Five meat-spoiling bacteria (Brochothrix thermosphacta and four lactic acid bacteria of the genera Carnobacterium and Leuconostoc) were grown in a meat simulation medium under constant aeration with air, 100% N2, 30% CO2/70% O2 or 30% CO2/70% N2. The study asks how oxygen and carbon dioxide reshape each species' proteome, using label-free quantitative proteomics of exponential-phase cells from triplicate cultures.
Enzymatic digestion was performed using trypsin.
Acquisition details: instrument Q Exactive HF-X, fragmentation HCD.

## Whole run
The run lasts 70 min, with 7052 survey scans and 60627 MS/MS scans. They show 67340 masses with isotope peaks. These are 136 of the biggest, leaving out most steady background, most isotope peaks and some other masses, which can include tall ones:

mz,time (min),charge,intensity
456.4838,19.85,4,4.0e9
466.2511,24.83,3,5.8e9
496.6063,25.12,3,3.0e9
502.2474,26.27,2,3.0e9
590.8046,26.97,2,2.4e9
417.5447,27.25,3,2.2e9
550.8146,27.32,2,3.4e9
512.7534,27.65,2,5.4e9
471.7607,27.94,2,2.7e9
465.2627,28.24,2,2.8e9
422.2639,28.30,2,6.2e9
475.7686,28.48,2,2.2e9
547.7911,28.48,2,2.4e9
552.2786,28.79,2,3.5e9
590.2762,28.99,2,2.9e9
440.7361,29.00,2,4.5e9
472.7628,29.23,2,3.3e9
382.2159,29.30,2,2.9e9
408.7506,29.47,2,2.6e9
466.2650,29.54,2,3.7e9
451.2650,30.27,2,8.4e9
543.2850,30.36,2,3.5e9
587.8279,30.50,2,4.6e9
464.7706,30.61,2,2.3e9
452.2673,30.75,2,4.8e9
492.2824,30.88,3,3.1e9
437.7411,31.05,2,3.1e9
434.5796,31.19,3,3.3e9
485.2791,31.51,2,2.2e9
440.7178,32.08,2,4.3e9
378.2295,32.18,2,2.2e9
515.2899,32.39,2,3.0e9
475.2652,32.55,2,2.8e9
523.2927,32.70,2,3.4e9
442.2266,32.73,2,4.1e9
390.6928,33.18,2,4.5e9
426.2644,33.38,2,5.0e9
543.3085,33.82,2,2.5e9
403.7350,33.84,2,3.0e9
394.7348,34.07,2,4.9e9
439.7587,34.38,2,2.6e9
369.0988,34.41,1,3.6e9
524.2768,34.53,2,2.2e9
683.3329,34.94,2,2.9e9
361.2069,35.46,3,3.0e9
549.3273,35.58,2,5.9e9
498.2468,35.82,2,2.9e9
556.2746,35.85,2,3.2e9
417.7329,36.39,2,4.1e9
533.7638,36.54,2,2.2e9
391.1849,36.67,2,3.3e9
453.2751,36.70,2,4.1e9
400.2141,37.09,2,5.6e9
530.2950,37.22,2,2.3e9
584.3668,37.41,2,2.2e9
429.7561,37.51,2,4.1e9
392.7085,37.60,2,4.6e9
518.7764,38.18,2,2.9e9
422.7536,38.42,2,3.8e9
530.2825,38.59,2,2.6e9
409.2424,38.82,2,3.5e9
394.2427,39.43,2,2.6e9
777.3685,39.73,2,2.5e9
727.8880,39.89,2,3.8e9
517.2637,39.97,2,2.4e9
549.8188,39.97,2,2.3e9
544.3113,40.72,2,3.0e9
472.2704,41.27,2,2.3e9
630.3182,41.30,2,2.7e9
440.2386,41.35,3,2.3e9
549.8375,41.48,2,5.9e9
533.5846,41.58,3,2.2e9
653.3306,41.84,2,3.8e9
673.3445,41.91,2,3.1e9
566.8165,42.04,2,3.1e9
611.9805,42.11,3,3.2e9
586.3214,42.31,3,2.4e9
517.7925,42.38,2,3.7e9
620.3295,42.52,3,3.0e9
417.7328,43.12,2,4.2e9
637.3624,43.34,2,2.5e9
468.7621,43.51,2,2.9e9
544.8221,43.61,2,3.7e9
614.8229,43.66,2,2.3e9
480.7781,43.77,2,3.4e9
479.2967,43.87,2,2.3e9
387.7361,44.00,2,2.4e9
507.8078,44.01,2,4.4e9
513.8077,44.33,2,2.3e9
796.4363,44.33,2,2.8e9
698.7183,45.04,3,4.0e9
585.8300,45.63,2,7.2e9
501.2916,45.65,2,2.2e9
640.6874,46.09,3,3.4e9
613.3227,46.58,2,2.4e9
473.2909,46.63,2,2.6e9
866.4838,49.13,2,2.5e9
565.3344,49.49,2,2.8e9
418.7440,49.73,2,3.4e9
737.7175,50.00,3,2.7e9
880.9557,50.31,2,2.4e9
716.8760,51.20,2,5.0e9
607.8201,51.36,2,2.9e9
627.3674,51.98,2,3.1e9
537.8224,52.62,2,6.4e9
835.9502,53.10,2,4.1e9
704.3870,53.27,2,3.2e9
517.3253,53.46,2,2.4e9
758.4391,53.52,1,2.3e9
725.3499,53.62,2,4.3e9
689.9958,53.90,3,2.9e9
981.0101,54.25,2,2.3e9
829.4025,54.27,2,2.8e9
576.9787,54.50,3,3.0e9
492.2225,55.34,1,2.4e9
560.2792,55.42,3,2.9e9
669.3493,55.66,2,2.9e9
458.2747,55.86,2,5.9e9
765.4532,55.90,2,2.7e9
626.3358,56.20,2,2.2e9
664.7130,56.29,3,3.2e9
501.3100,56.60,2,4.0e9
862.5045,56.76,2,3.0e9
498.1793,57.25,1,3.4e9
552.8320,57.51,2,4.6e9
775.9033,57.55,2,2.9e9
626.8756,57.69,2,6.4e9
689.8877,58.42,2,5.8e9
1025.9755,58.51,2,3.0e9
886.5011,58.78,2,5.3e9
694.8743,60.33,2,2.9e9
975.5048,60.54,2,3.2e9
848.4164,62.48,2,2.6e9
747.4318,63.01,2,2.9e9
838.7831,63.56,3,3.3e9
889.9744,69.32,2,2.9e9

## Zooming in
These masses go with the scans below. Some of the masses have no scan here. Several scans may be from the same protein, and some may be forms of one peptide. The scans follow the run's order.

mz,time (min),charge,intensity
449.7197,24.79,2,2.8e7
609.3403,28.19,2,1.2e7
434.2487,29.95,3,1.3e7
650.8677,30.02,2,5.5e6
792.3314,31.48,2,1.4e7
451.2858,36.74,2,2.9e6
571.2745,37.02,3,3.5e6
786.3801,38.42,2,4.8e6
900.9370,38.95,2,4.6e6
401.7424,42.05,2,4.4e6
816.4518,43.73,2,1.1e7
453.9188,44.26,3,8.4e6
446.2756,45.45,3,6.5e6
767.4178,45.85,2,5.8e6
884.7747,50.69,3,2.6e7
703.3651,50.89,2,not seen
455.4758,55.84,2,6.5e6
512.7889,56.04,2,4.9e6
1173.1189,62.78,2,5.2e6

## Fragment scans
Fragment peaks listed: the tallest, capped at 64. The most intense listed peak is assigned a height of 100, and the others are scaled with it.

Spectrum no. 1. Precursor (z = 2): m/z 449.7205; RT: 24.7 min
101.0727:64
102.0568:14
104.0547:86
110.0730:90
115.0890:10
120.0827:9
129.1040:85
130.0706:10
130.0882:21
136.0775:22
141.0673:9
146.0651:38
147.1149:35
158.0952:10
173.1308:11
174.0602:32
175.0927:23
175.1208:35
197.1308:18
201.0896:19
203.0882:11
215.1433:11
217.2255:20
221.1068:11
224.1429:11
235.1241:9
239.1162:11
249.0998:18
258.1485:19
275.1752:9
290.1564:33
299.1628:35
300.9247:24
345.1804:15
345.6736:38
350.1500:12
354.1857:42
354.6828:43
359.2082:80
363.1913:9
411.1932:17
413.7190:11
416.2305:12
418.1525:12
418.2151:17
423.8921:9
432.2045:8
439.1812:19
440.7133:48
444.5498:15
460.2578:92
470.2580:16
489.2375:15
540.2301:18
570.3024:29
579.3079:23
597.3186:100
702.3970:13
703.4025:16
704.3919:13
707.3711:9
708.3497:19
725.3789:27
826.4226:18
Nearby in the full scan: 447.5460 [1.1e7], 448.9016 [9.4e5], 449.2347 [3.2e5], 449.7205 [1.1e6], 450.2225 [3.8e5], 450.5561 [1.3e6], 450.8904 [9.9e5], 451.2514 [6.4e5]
First choice: (ac)-MQHTPSR
Confidence: confident
Source protein: Rod shape-determining protein RodA (KII88_08635, A0AB35G1C9)
Annotated peaks: 597.32 is y5 | 460.26 is y4 | 110.07 is imm(H) | 104.05 is imm(M) | 359.21 is y3 | 101.07 is imm(Q) | 440.71 is p-H2O(2+) | 354.68 is y6-NH3(2+) | 354.19 is y6-H2O(2+) | 146.07 is a1 | 299.16 is y5(2+) | 175.12 is y1 | 290.16 is y5-H2O(2+) | 174.06 is b1 | 725.38 is y6 | 579.31 is y5-H2O | 439.18 is b3 | 708.35 is y6-NH3 | 540.23 is b4 | 221.11 is int HT-H2O | 239.12 is int HT | 158.10 is y1-NH3 | 707.37 is y6-H2O | 363.19 is y6(2+)

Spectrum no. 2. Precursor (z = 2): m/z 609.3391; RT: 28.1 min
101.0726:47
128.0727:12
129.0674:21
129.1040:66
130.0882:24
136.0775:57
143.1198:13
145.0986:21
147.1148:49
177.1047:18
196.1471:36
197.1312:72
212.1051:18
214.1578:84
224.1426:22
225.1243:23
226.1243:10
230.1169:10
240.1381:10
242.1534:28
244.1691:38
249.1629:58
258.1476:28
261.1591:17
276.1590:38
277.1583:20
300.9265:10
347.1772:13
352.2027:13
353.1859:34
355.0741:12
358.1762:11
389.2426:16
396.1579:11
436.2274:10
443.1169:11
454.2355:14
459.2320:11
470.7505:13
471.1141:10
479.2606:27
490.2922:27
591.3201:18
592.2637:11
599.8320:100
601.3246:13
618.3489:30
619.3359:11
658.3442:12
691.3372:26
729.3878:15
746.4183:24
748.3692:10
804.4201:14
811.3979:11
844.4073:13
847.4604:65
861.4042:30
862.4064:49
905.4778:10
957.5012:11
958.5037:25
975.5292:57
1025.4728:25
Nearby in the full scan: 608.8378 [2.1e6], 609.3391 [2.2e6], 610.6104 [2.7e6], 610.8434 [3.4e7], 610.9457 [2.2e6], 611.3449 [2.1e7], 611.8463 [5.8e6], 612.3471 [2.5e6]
First choice: QIQTQQTIEK picked at isotope +1
Confidence: confident
Source protein: ATP-dependent helicase/nuclease subunit A (addA, A0ABS7V3R5)
Annotated peaks: 599.83 is p-H2O(2+) | 214.16 is a2 | 129.10 is y1-H2O | 847.46 is y7 | 975.53 is y8 | 147.11 is y1 | 101.07 is a1 | 276.16 is y2 | 353.19 is b3-NH3 | 618.35 is y5 | 242.15 is b2 | 258.15 is y2-H2O | 490.29 is y4 | 479.26 is y8-H2O(2+) | 958.50 is y8-NH3 | 746.42 is y6 | 130.09 is y1-NH3 | 225.12 is b2-NH3 | 224.14 is b2-H2O | 212.11 is int QT-H2O | 389.24 is y3 | 729.39 is y6-NH3 | 454.24 is b4-NH3 | 352.20 is b3-H2O | 601.32 is y5-NH3 | 811.40 is b7-NH3 | 957.50 is y8-H2O | 358.18 is int QTQ | 230.12 is int QT

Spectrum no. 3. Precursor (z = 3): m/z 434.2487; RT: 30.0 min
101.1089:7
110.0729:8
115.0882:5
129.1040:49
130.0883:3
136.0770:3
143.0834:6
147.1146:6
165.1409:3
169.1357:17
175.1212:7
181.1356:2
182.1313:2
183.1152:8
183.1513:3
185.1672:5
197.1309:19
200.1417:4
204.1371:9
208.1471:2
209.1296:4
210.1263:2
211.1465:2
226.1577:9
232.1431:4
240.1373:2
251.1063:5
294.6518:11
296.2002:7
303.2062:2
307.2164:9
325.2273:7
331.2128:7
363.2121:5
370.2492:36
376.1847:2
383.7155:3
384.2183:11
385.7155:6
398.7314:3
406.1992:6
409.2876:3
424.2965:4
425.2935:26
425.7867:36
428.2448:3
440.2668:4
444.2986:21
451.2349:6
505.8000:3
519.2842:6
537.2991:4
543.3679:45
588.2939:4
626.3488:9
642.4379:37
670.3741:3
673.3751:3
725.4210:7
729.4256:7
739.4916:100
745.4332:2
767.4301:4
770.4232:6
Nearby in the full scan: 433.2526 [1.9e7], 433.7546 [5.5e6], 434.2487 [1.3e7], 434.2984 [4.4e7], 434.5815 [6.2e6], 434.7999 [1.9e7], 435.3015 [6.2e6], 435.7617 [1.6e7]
First choice: QVSEKPIISDGK
Confidence: probable
Source protein: DnaD domain protein (KII88_07500, A0AB35G1B0)
Annotated peaks: 129.10 is y1-H2O | 204.14 is y2 | 101.11 is imm(K) | 729.43 is y7 | 519.28 is y5 | 147.11 is y1 | 406.20 is y4 | 537.30 is y10(2+) | 200.14 is a2 | 130.09 is y1-NH3 | 428.24 is p-H2O(3+) | 210.13 is b2-H2O
Likely also present: KPVVIVGR [z=2] - 175.12 is y1 | 226.16 is b2 | 232.14 is y2 | 325.23 is b3 | 331.21 is y3 | 424.30 is b4 | 444.30 is y4 | 543.37 is y5 | 642.44 is y6 | 739.49 is y7

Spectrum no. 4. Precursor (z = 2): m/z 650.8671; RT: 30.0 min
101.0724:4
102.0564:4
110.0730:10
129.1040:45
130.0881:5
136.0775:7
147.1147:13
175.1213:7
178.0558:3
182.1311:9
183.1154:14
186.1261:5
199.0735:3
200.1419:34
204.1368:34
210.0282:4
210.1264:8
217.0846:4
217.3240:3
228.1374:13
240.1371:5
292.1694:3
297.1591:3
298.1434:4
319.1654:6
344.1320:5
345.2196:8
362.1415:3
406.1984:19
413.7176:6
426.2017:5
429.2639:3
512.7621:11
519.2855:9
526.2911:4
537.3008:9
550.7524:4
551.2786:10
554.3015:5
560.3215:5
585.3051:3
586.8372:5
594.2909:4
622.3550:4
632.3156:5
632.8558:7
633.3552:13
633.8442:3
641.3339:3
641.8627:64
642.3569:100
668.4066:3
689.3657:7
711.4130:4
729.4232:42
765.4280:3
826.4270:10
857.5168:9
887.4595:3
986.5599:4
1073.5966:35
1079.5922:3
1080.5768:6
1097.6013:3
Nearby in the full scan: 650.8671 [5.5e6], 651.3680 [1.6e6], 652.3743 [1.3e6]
The same neutral mass as scan 3, in a different charge state and at about the same time. Shared peaks include that scan's y1, y2, y4, y5, y7 and y10(2+).
First choice: QVSEKPIISDGK
Confidence: confident
Source protein: DnaD domain protein (KII88_07500, A0AB35G1B0)
Annotated peaks: 642.36 is p-NH3(2+) | 641.86 is p-H2O(2+) | 129.10 is y1-H2O | 729.42 is y7 | 1073.60 is y10 | 200.14 is a2 | 204.14 is y2 | 406.20 is y4 | 228.14 is b2 | 147.11 is y1 | 519.29 is y5 | 537.30 is y10(2+) | 857.52 is y8 | 210.13 is b2-H2O | 319.17 is y3 | 1080.58 is b10-NH3 | 586.84 is y11(2+) | 186.13 is y2-H2O | 130.09 is y1-NH3 | 554.30 is b5-H2O | 426.20 is b4-H2O | 298.14 is b3-NH3 | 986.56 is y9 | 711.41 is y7-H2O | 526.29 is int PIISD | 217.08 is int SE | 101.07 is a1 | 102.06 is imm(E) | 199.07 is int SE-H2O | 1079.59 is b10-H2O | 429.26 is y8(2+) | 297.16 is b3-H2O | 765.43 is b7-NH3 | 1097.60 is b10

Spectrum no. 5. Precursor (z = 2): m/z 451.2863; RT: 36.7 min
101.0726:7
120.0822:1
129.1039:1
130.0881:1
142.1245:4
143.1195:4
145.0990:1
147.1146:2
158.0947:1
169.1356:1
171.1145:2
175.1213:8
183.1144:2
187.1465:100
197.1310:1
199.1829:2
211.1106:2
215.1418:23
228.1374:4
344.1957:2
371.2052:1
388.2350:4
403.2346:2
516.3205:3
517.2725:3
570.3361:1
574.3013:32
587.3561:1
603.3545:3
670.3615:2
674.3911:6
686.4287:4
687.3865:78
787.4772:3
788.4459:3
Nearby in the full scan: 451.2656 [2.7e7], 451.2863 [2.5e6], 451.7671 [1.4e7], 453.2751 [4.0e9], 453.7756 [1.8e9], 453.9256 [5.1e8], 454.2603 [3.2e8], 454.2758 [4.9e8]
First choice: LTVQQAIK picked at isotope +1
Confidence: likely
Source protein: ATP-dependent helicase/nuclease subunit A (addA, A0ABS7V3R5), if the peptide is right
Annotated peaks: 187.15 is a2 | 215.14 is b2 | 101.07 is imm(Q) | 228.14 is int VQ | 686.43 is y6 | 787.48 is y7 | 147.11 is y1 | 587.36 is y5 | 129.10 is y1-H2O | 197.13 is b2-H2O | 570.34 is b5 | 130.09 is y1-NH3

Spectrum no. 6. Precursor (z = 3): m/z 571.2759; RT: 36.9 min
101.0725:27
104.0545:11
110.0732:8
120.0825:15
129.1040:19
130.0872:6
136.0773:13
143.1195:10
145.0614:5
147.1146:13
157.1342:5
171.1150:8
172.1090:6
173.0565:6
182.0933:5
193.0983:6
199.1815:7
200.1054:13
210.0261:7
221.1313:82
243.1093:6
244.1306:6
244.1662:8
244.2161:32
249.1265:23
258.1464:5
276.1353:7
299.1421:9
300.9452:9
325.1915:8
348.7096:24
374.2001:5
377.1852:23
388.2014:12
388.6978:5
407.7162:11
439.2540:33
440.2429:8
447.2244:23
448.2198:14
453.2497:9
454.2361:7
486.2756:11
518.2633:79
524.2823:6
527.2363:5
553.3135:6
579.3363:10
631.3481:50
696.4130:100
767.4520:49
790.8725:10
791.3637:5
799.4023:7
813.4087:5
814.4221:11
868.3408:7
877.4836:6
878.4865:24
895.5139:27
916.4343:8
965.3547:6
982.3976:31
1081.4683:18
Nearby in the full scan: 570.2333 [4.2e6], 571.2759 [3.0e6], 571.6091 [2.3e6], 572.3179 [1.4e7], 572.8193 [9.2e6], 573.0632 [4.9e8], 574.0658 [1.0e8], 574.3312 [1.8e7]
First choice: unassigned

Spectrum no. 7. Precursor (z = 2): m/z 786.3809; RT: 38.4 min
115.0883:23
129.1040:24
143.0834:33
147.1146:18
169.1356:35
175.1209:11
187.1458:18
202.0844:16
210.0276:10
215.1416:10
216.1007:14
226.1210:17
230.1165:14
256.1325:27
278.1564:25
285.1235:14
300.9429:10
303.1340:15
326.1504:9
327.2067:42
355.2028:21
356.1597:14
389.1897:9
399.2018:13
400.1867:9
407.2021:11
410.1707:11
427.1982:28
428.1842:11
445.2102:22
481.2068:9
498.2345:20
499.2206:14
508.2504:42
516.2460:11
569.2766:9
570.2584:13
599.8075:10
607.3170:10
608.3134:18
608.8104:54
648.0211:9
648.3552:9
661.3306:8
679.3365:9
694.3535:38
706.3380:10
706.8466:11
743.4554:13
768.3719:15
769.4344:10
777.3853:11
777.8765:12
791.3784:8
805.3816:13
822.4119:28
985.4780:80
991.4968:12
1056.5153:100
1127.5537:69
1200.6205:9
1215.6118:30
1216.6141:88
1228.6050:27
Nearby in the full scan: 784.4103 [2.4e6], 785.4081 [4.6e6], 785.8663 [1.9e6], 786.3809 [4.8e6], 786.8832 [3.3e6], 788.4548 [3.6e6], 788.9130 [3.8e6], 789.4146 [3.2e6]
First choice: AASNTAAYQSVTEMK
Confidence: confident
Source protein: ATP-dependent helicase/nuclease subunit A (addA, A0ABS7V3R5)
Annotated peaks: 1056.52 is y9 | 985.48 is y8 | 1127.55 is y10 | 508.25 is y4 | 694.35 is y6 | 143.08 is b2 | 822.41 is y7 | 427.20 is b5-H2O | 1228.61 is y11 | 278.16 is y2 | 129.10 is y1-H2O | 115.09 is a2 | 445.21 is b5 | 498.23 is b6-H2O | 147.11 is y1 | 202.08 is int SN | 303.13 is int SNT | 285.12 is int SNT-H2O | 216.10 is int NT | 499.22 is b6-NH3 | 230.12 is b3 | 805.38 is y7-NH3 | 570.26 is b7-NH3 | 516.25 is b6 | 428.18 is b5-NH3 | 407.20 is y3 | 607.32 is y5 | 706.34 is y13-H2O(2+) | 569.28 is b7-H2O | 326.15 is b4-H2O | 389.19 is y3-H2O
Likely also present: TGPVPQTVEGAESAAR [z=2] - 175.12 is y1 | 256.13 is b3 | 355.20 is b4 | 661.33 is y7 | 1215.61 is y12

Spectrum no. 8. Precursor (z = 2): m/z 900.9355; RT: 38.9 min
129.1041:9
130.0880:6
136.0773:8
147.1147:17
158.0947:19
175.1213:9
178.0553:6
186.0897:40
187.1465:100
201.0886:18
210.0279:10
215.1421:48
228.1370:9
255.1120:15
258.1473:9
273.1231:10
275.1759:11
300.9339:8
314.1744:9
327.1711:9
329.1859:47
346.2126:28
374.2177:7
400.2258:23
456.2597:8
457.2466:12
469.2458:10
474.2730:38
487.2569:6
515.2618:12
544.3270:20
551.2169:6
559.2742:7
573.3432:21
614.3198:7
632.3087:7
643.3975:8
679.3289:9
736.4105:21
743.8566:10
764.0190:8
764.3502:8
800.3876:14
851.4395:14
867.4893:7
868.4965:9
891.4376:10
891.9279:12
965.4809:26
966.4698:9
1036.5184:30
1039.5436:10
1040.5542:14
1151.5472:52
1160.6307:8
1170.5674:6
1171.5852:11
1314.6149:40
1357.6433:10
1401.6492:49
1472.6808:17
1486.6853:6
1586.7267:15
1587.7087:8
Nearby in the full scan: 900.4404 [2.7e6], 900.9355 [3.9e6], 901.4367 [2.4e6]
First choice: TINASYDANDYVQAQK
Confidence: confident
Source protein: ATP-dependent helicase/nuclease subunit A (addA, A0ABS7V3R5)
Annotated peaks: 187.15 is a2 | 1151.55 is y10 | 1401.65 is y12 | 215.14 is b2 | 329.19 is b3 | 1314.61 is y11 | 186.09 is int NA | 474.27 is y4 | 1036.52 is y9 | 346.21 is y3 | 965.48 is y8 | 400.23 is b4 | 573.34 is y5 | 736.41 is y6 | 158.09 is int NA-CO | 1472.68 is y13 | 147.11 is y1 | 255.11 is int NAS-H2O | 1586.73 is y14 | 851.44 is y7 | 457.25 is y4-NH3 | 891.93 is p-H2O(2+) | 275.18 is y2 | 273.12 is int NAS | 469.25 is b5-H2O | 129.10 is y1-H2O | 228.14 is int IN | 258.15 is y2-NH3 | 136.08 is imm(Y) | 456.26 is y4-H2O | 632.31 is b6-H2O | 130.09 is y1-NH3 | 487.26 is b5
Likely also present: AEIEGEMGDSHVGLQAR [z=2] - 175.12 is y1 | 201.09 is b2 | 314.17 is b3 | 374.22 is y3 | 544.33 is y5 | 643.40 is y6 | 867.49 is y8 | 1039.54 is y10

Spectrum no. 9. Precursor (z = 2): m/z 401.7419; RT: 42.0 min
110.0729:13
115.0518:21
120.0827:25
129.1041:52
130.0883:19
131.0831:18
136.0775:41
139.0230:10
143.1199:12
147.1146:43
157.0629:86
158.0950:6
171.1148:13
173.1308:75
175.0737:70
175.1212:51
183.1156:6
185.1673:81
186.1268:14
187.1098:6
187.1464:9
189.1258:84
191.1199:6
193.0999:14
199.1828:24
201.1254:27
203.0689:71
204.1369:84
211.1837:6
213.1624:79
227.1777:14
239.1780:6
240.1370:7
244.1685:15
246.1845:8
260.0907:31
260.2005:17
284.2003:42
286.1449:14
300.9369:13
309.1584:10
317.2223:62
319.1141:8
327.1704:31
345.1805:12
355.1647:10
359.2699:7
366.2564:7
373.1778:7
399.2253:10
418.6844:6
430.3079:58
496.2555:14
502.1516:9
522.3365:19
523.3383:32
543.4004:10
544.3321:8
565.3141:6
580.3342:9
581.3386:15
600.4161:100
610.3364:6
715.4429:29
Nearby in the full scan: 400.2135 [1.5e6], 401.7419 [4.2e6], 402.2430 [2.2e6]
First choice: SDGLLLGK
Confidence: confident
Source protein: Rod shape-determining protein RodA (KII88_08635, A0AB35G1C9)
Annotated peaks: 600.42 is y6 | 204.14 is y2 | 203.07 is b2 | 175.07 is a2 | 317.22 is y3 | 430.31 is y4 | 129.10 is y1-H2O | 147.11 is y1 | 284.20 is int GLL | 260.09 is b3 | 715.44 is y7 | 130.09 is y1-NH3 | 581.34 is b6-H2O | 286.14 is int DGL | 186.13 is y2-H2O | 345.18 is a4 | 355.16 is b4-H2O | 373.18 is b4 | 187.11 is y2-NH3

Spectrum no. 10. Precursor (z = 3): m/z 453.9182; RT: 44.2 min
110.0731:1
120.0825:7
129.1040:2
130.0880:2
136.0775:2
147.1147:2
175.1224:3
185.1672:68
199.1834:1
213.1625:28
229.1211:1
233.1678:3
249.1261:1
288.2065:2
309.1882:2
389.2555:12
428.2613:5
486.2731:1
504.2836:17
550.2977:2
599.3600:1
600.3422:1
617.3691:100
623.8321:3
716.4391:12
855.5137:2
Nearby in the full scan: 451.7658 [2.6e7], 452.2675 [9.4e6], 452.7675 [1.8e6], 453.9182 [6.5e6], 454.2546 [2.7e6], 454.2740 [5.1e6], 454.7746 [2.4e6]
First choice: LFEDPDRLNLK
Confidence: probable
Source protein: ATP-dependent helicase/nuclease subunit A (addA, A0ABS7V3R5)
Annotated peaks: 120.08 is imm(F) | 428.26 is y7(2+) | 233.17 is a2 | 623.83 is y10(2+) | 550.30 is y9(2+) | 129.10 is y1-H2O | 130.09 is y1-NH3 | 147.11 is y1 | 855.51 is y7

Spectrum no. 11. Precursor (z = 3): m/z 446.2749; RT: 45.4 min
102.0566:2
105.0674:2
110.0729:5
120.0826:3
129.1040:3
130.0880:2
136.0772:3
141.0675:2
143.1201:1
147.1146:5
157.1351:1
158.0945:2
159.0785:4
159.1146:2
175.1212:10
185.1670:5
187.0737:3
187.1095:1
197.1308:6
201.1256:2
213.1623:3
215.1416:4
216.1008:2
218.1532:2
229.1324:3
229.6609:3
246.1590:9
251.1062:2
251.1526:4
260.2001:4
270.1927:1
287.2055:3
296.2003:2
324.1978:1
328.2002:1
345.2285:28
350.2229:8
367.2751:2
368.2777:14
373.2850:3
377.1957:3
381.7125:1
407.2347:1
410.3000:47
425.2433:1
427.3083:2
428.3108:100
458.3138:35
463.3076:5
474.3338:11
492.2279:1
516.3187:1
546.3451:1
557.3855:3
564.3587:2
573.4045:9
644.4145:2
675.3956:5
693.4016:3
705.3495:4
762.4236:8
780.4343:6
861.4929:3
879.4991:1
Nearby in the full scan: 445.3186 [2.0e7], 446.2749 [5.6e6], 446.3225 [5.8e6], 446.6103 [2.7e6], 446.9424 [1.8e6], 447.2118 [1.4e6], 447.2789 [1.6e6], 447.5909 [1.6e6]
First choice: VLHLTESVIVAR
Confidence: confident
Source protein: DnaD domain protein (KII88_07500, A0AB35G1B0)
Annotated peaks: 458.31 is y4 | 345.23 is y3 | 175.12 is y1 | 246.16 is y2 | 762.42 is b7-H2O | 350.22 is b3 | 780.43 is b7 | 185.17 is a2 | 675.40 is b6-H2O | 463.31 is b4 | 110.07 is imm(H) | 861.49 is b8-H2O | 229.13 is y2-NH3 | 557.39 is y5 | 229.66 is y4(2+) | 693.40 is b6 | 213.16 is b2 | 564.36 is b5 | 644.41 is y6 | 102.06 is imm(E) | 158.09 is y1-NH3 | 328.20 is y3-NH3 | 879.50 is b8 | 381.71 is b7-H2O(2+) | 546.35 is b5-H2O

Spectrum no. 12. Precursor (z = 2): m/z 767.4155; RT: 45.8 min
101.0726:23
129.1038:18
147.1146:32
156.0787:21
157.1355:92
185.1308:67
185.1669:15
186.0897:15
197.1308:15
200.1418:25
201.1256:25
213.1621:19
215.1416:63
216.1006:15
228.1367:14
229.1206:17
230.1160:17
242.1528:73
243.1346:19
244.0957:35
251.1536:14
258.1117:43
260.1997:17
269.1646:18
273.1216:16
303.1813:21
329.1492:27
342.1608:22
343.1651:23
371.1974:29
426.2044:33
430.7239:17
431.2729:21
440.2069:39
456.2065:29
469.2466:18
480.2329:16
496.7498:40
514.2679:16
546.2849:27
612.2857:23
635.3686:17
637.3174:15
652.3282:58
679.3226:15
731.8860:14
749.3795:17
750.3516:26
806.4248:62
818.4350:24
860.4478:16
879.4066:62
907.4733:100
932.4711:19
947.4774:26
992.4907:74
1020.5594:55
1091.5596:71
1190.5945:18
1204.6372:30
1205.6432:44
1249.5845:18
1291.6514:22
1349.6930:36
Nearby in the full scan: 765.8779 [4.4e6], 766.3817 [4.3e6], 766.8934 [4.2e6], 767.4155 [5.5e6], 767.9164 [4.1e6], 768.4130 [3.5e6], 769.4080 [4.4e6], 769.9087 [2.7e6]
First choice: AIGSGQLTGNGFGNLK
Confidence: confident
Source protein: Rod shape-determining protein RodA (KII88_08635, A0AB35G1C9)
Annotated peaks: 907.47 is y9 | 157.14 is a2 | 242.15 is b3 | 185.13 is b2 | 806.42 is y8 | 1020.56 is y10 | 1205.64 is y12 | 1349.69 is y14 | 147.11 is y1 | 101.07 is imm(Q) | 129.10 is y1-H2O | 260.20 is y2 | 514.27 is b6 | 273.12 is int SGQ

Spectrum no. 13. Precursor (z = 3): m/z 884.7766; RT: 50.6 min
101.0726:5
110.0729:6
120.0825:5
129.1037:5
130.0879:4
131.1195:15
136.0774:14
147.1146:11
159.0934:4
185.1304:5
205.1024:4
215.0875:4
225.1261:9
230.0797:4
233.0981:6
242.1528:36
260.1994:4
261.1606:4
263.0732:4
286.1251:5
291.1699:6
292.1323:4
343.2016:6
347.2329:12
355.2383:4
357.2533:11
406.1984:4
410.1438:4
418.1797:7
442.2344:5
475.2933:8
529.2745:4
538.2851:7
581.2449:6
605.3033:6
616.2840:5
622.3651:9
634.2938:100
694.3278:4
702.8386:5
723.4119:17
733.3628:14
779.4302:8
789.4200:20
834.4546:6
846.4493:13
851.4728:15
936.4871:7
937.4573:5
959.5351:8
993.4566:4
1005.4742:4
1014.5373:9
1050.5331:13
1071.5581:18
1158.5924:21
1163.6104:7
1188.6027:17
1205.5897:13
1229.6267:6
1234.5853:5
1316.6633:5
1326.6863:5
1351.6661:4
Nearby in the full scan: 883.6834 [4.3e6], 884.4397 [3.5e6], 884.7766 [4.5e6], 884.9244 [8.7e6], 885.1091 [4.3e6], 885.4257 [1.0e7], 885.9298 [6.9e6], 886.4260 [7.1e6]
First choice: IQTWLHPDQDTSASGYQTFQSLK picked at isotope +1
Confidence: confident
Source protein: Rod shape-determining protein RodA (KII88_08635, A0AB35G1C9)
Annotated peaks: 242.15 is b2 | 1158.59 is y10 | 1071.56 is y9 | 723.41 is y6 | 851.47 is y7 | 136.08 is imm(Y) | 1205.59 is y21(2+) | 347.23 is y3 | 147.11 is y1 | 1014.54 is y8 | 622.37 is y5 | 225.13 is b2-NH3 | 475.29 is y4 | 779.43 is b6 | 538.29 is int TWLH | 343.20 is b3 | 1229.63 is y11 | 110.07 is imm(H) | 1316.66 is y12 | 120.08 is imm(F) | 101.07 is imm(Q) | 129.10 is y1-H2O | 702.84 is b12-H2O(2+) | 1005.47 is y18(2+) | 260.20 is y2 | 130.09 is y1-NH3 | 292.13 is int YQ | 159.09 is imm(W)

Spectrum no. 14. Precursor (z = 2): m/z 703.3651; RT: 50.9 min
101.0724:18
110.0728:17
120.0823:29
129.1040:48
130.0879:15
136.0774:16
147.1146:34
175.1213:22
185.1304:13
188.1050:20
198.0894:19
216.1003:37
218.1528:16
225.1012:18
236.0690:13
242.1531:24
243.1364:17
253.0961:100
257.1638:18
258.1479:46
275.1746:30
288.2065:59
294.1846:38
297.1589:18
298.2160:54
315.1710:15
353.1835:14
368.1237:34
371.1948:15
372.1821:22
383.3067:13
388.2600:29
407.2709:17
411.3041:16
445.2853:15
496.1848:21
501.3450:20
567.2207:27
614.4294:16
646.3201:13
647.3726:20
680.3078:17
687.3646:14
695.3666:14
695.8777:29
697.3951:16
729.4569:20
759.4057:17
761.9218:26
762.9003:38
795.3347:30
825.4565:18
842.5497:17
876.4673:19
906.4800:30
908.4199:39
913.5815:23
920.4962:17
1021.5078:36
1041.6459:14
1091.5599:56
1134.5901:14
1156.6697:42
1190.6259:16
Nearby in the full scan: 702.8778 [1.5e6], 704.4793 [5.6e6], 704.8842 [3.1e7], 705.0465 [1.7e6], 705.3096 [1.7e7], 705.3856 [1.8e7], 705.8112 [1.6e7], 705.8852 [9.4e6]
First choice: NTVGQFLNEDLR
Confidence: confident
Source protein: ATP-dependent helicase/nuclease subunit A (addA, A0ABS7V3R5)
Annotated peaks: 288.21 is y2 | 1091.56 is y9 | 258.15 is int TVG | 216.10 is b2 | 906.48 is y7 | 120.08 is imm(F) | 175.12 is y1 | 188.11 is a2 | 198.09 is b2-H2O | 297.16 is b3-H2O | 101.07 is imm(Q) | 759.41 is y6 | 1190.63 is y10 | 315.17 is b3 | 646.32 is y5

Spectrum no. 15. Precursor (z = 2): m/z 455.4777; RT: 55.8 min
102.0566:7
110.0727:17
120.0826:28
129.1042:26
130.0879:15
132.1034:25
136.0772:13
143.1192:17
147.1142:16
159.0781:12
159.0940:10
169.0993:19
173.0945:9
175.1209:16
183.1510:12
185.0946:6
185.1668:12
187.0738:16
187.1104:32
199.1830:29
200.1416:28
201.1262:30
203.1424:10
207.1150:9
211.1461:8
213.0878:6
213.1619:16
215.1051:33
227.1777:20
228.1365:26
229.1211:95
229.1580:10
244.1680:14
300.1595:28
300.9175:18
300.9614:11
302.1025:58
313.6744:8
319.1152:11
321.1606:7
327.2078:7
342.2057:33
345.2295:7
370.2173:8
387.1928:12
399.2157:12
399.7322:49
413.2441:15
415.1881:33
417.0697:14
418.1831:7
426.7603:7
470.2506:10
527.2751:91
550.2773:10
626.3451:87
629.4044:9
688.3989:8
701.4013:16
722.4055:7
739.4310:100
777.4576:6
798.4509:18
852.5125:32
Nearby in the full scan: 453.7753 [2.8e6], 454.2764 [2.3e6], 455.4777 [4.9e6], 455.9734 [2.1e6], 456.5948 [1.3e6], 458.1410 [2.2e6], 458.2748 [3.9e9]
First choice: unidentified

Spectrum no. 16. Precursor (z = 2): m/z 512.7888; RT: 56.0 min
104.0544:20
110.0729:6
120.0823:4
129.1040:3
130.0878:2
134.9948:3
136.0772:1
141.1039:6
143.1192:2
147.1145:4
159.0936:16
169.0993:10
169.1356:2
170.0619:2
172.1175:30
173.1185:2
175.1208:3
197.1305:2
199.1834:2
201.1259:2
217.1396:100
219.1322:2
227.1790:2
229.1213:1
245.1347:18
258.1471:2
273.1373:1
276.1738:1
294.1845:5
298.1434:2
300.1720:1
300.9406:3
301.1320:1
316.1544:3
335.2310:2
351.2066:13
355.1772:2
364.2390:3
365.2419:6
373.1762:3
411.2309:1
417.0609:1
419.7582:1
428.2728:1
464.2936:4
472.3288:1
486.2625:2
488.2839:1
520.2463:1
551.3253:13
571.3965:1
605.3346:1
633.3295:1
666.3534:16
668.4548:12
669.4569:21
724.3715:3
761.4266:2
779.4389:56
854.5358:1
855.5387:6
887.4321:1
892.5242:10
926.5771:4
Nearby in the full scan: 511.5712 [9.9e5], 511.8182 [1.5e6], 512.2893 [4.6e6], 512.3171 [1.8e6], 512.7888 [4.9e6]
First choice: MILDSLGFK picked at isotope +1
Confidence: confident
Source protein: Rod shape-determining protein RodA (KII88_08635, A0AB35G1C9)
Annotated peaks: 217.14 is a2 | 779.44 is y7 | 104.05 is imm(M) | 245.13 is b2 | 666.35 is y6 | 551.33 is y5 | 351.21 is y3 | 892.52 is y8 | 294.18 is y2 | 120.08 is imm(F) | 147.11 is y1 | 464.29 is y4 | 129.10 is y1-H2O | 316.15 is int LDS | 373.18 is int DSLG | 199.18 is int IL-CO | 298.14 is int LDS-H2O | 201.13 is int SL | 130.09 is y1-NH3 | 227.18 is int IL | 761.43 is y7-H2O | 258.15 is int SLG | 229.12 is int LD | 276.17 is y2-H2O

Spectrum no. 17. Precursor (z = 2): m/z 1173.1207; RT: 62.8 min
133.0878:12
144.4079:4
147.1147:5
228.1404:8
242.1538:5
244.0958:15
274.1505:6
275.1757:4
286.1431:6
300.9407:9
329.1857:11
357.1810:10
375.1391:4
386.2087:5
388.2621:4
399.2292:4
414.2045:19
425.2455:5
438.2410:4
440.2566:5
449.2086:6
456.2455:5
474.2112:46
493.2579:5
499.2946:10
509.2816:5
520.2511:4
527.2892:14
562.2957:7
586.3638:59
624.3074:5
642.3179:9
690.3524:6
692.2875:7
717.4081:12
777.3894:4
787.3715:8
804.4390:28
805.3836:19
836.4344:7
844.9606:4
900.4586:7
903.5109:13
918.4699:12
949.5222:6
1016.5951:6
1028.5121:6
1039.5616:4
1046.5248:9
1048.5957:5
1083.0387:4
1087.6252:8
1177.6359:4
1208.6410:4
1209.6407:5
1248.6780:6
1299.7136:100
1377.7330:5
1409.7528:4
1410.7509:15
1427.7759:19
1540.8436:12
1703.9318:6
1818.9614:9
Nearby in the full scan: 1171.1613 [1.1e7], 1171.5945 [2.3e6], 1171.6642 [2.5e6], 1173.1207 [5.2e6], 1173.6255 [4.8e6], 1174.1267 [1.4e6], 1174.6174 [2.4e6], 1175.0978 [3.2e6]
First choice: DAGIGIDYLQPDALVSMPTLQK
Confidence: confident
Source protein: ATP-dependent helicase/nuclease subunit A (addA, A0ABS7V3R5)
Annotated peaks: 1299.71 is y12 | 586.36 is y5 | 804.44 is y7 | 414.20 is b5 | 805.38 is b8 | 1427.78 is y13 | 1410.75 is y13-NH3 | 244.10 is b3 | 527.29 is b6 | 903.51 is y8 | 717.41 is y6 | 918.47 is b9 | 329.19 is a4 | 357.18 is b4 | 499.29 is a6 | 1046.52 is b10 | 1818.96 is y16 | 642.32 is b7 | 787.37 is b8-H2O | 1087.63 is y10 | 900.46 is b9-H2O | 449.21 is int GIDY | 1016.60 is y9 | 286.14 is int GID | 1028.51 is b10-H2O | 1703.93 is y15 | 624.31 is b7-H2O | 509.28 is b6-H2O | 242.15 is int LQ | 440.26 is int PTLQ | 386.21 is a5 | 147.11 is y1 | 399.23 is int IGID | 388.26 is y3 | 1409.75 is y13-H2O | 777.39 is a8 | 275.18 is y2 | 520.25 is int DYLQ

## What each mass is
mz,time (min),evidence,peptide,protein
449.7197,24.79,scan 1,(ac)-MQHTPSR,Rod shape-determining protein RodA (A0AB35G1C9)
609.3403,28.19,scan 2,QIQTQQTIEK picked at isotope +1,addA
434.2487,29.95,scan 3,QVSEKPIISDGK,DnaD domain protein (A0AB35G1B0)
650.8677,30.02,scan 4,QVSEKPIISDGK,DnaD domain protein (A0AB35G1B0)
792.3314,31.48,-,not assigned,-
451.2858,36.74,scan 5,LTVQQAIK picked at isotope +1 (uncertain),"addA, if the peptide is right"
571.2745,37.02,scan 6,not assigned,-
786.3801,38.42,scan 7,AASNTAAYQSVTEMK,addA
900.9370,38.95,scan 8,TINASYDANDYVQAQK,addA
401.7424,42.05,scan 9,SDGLLLGK,Rod shape-determining protein RodA (A0AB35G1C9)
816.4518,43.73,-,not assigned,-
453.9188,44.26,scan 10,LFEDPDRLNLK,addA
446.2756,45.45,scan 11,VLHLTESVIVAR,DnaD domain protein (A0AB35G1B0)
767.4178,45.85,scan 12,AIGSGQLTGNGFGNLK,Rod shape-determining protein RodA (A0AB35G1C9)
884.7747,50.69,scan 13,IQTWLHPDQDTSASGYQTFQSLK picked at isotope +1,Rod shape-determining protein RodA (A0AB35G1C9)
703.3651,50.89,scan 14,NTVGQFLNEDLR,addA
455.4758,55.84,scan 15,not assigned,-
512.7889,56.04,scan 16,MILDSLGFK picked at isotope +1,Rod shape-determining protein RodA (A0AB35G1C9)
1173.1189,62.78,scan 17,DAGIGIDYLQPDALVSMPTLQK,addA

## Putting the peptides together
- Scans 1, 9, 12, 13 and 16: 5 peptides of Rod shape-determining protein RodA (KII88_08635, A0AB35G1C9). These scans cover residues 1-7, 156-163, 230-238 and 245-283 of its 406 residues.
- Scans 2, 7, 8, 10, 14 and 17: 6 peptides of ATP-dependent helicase/nuclease subunit A (addA, A0ABS7V3R5). These scans cover residues 815-836, 892-903, 973-988, 998-1012, 1014-1024 and 1078-1087 of its 1242 residues. Scan 5 may belong here too.
- Scans 3, 4 and 11: 2 peptides of DnaD domain protein (KII88_07500, A0AB35G1B0). These scans cover residues 60-71 and 107-118 of its 212 residues.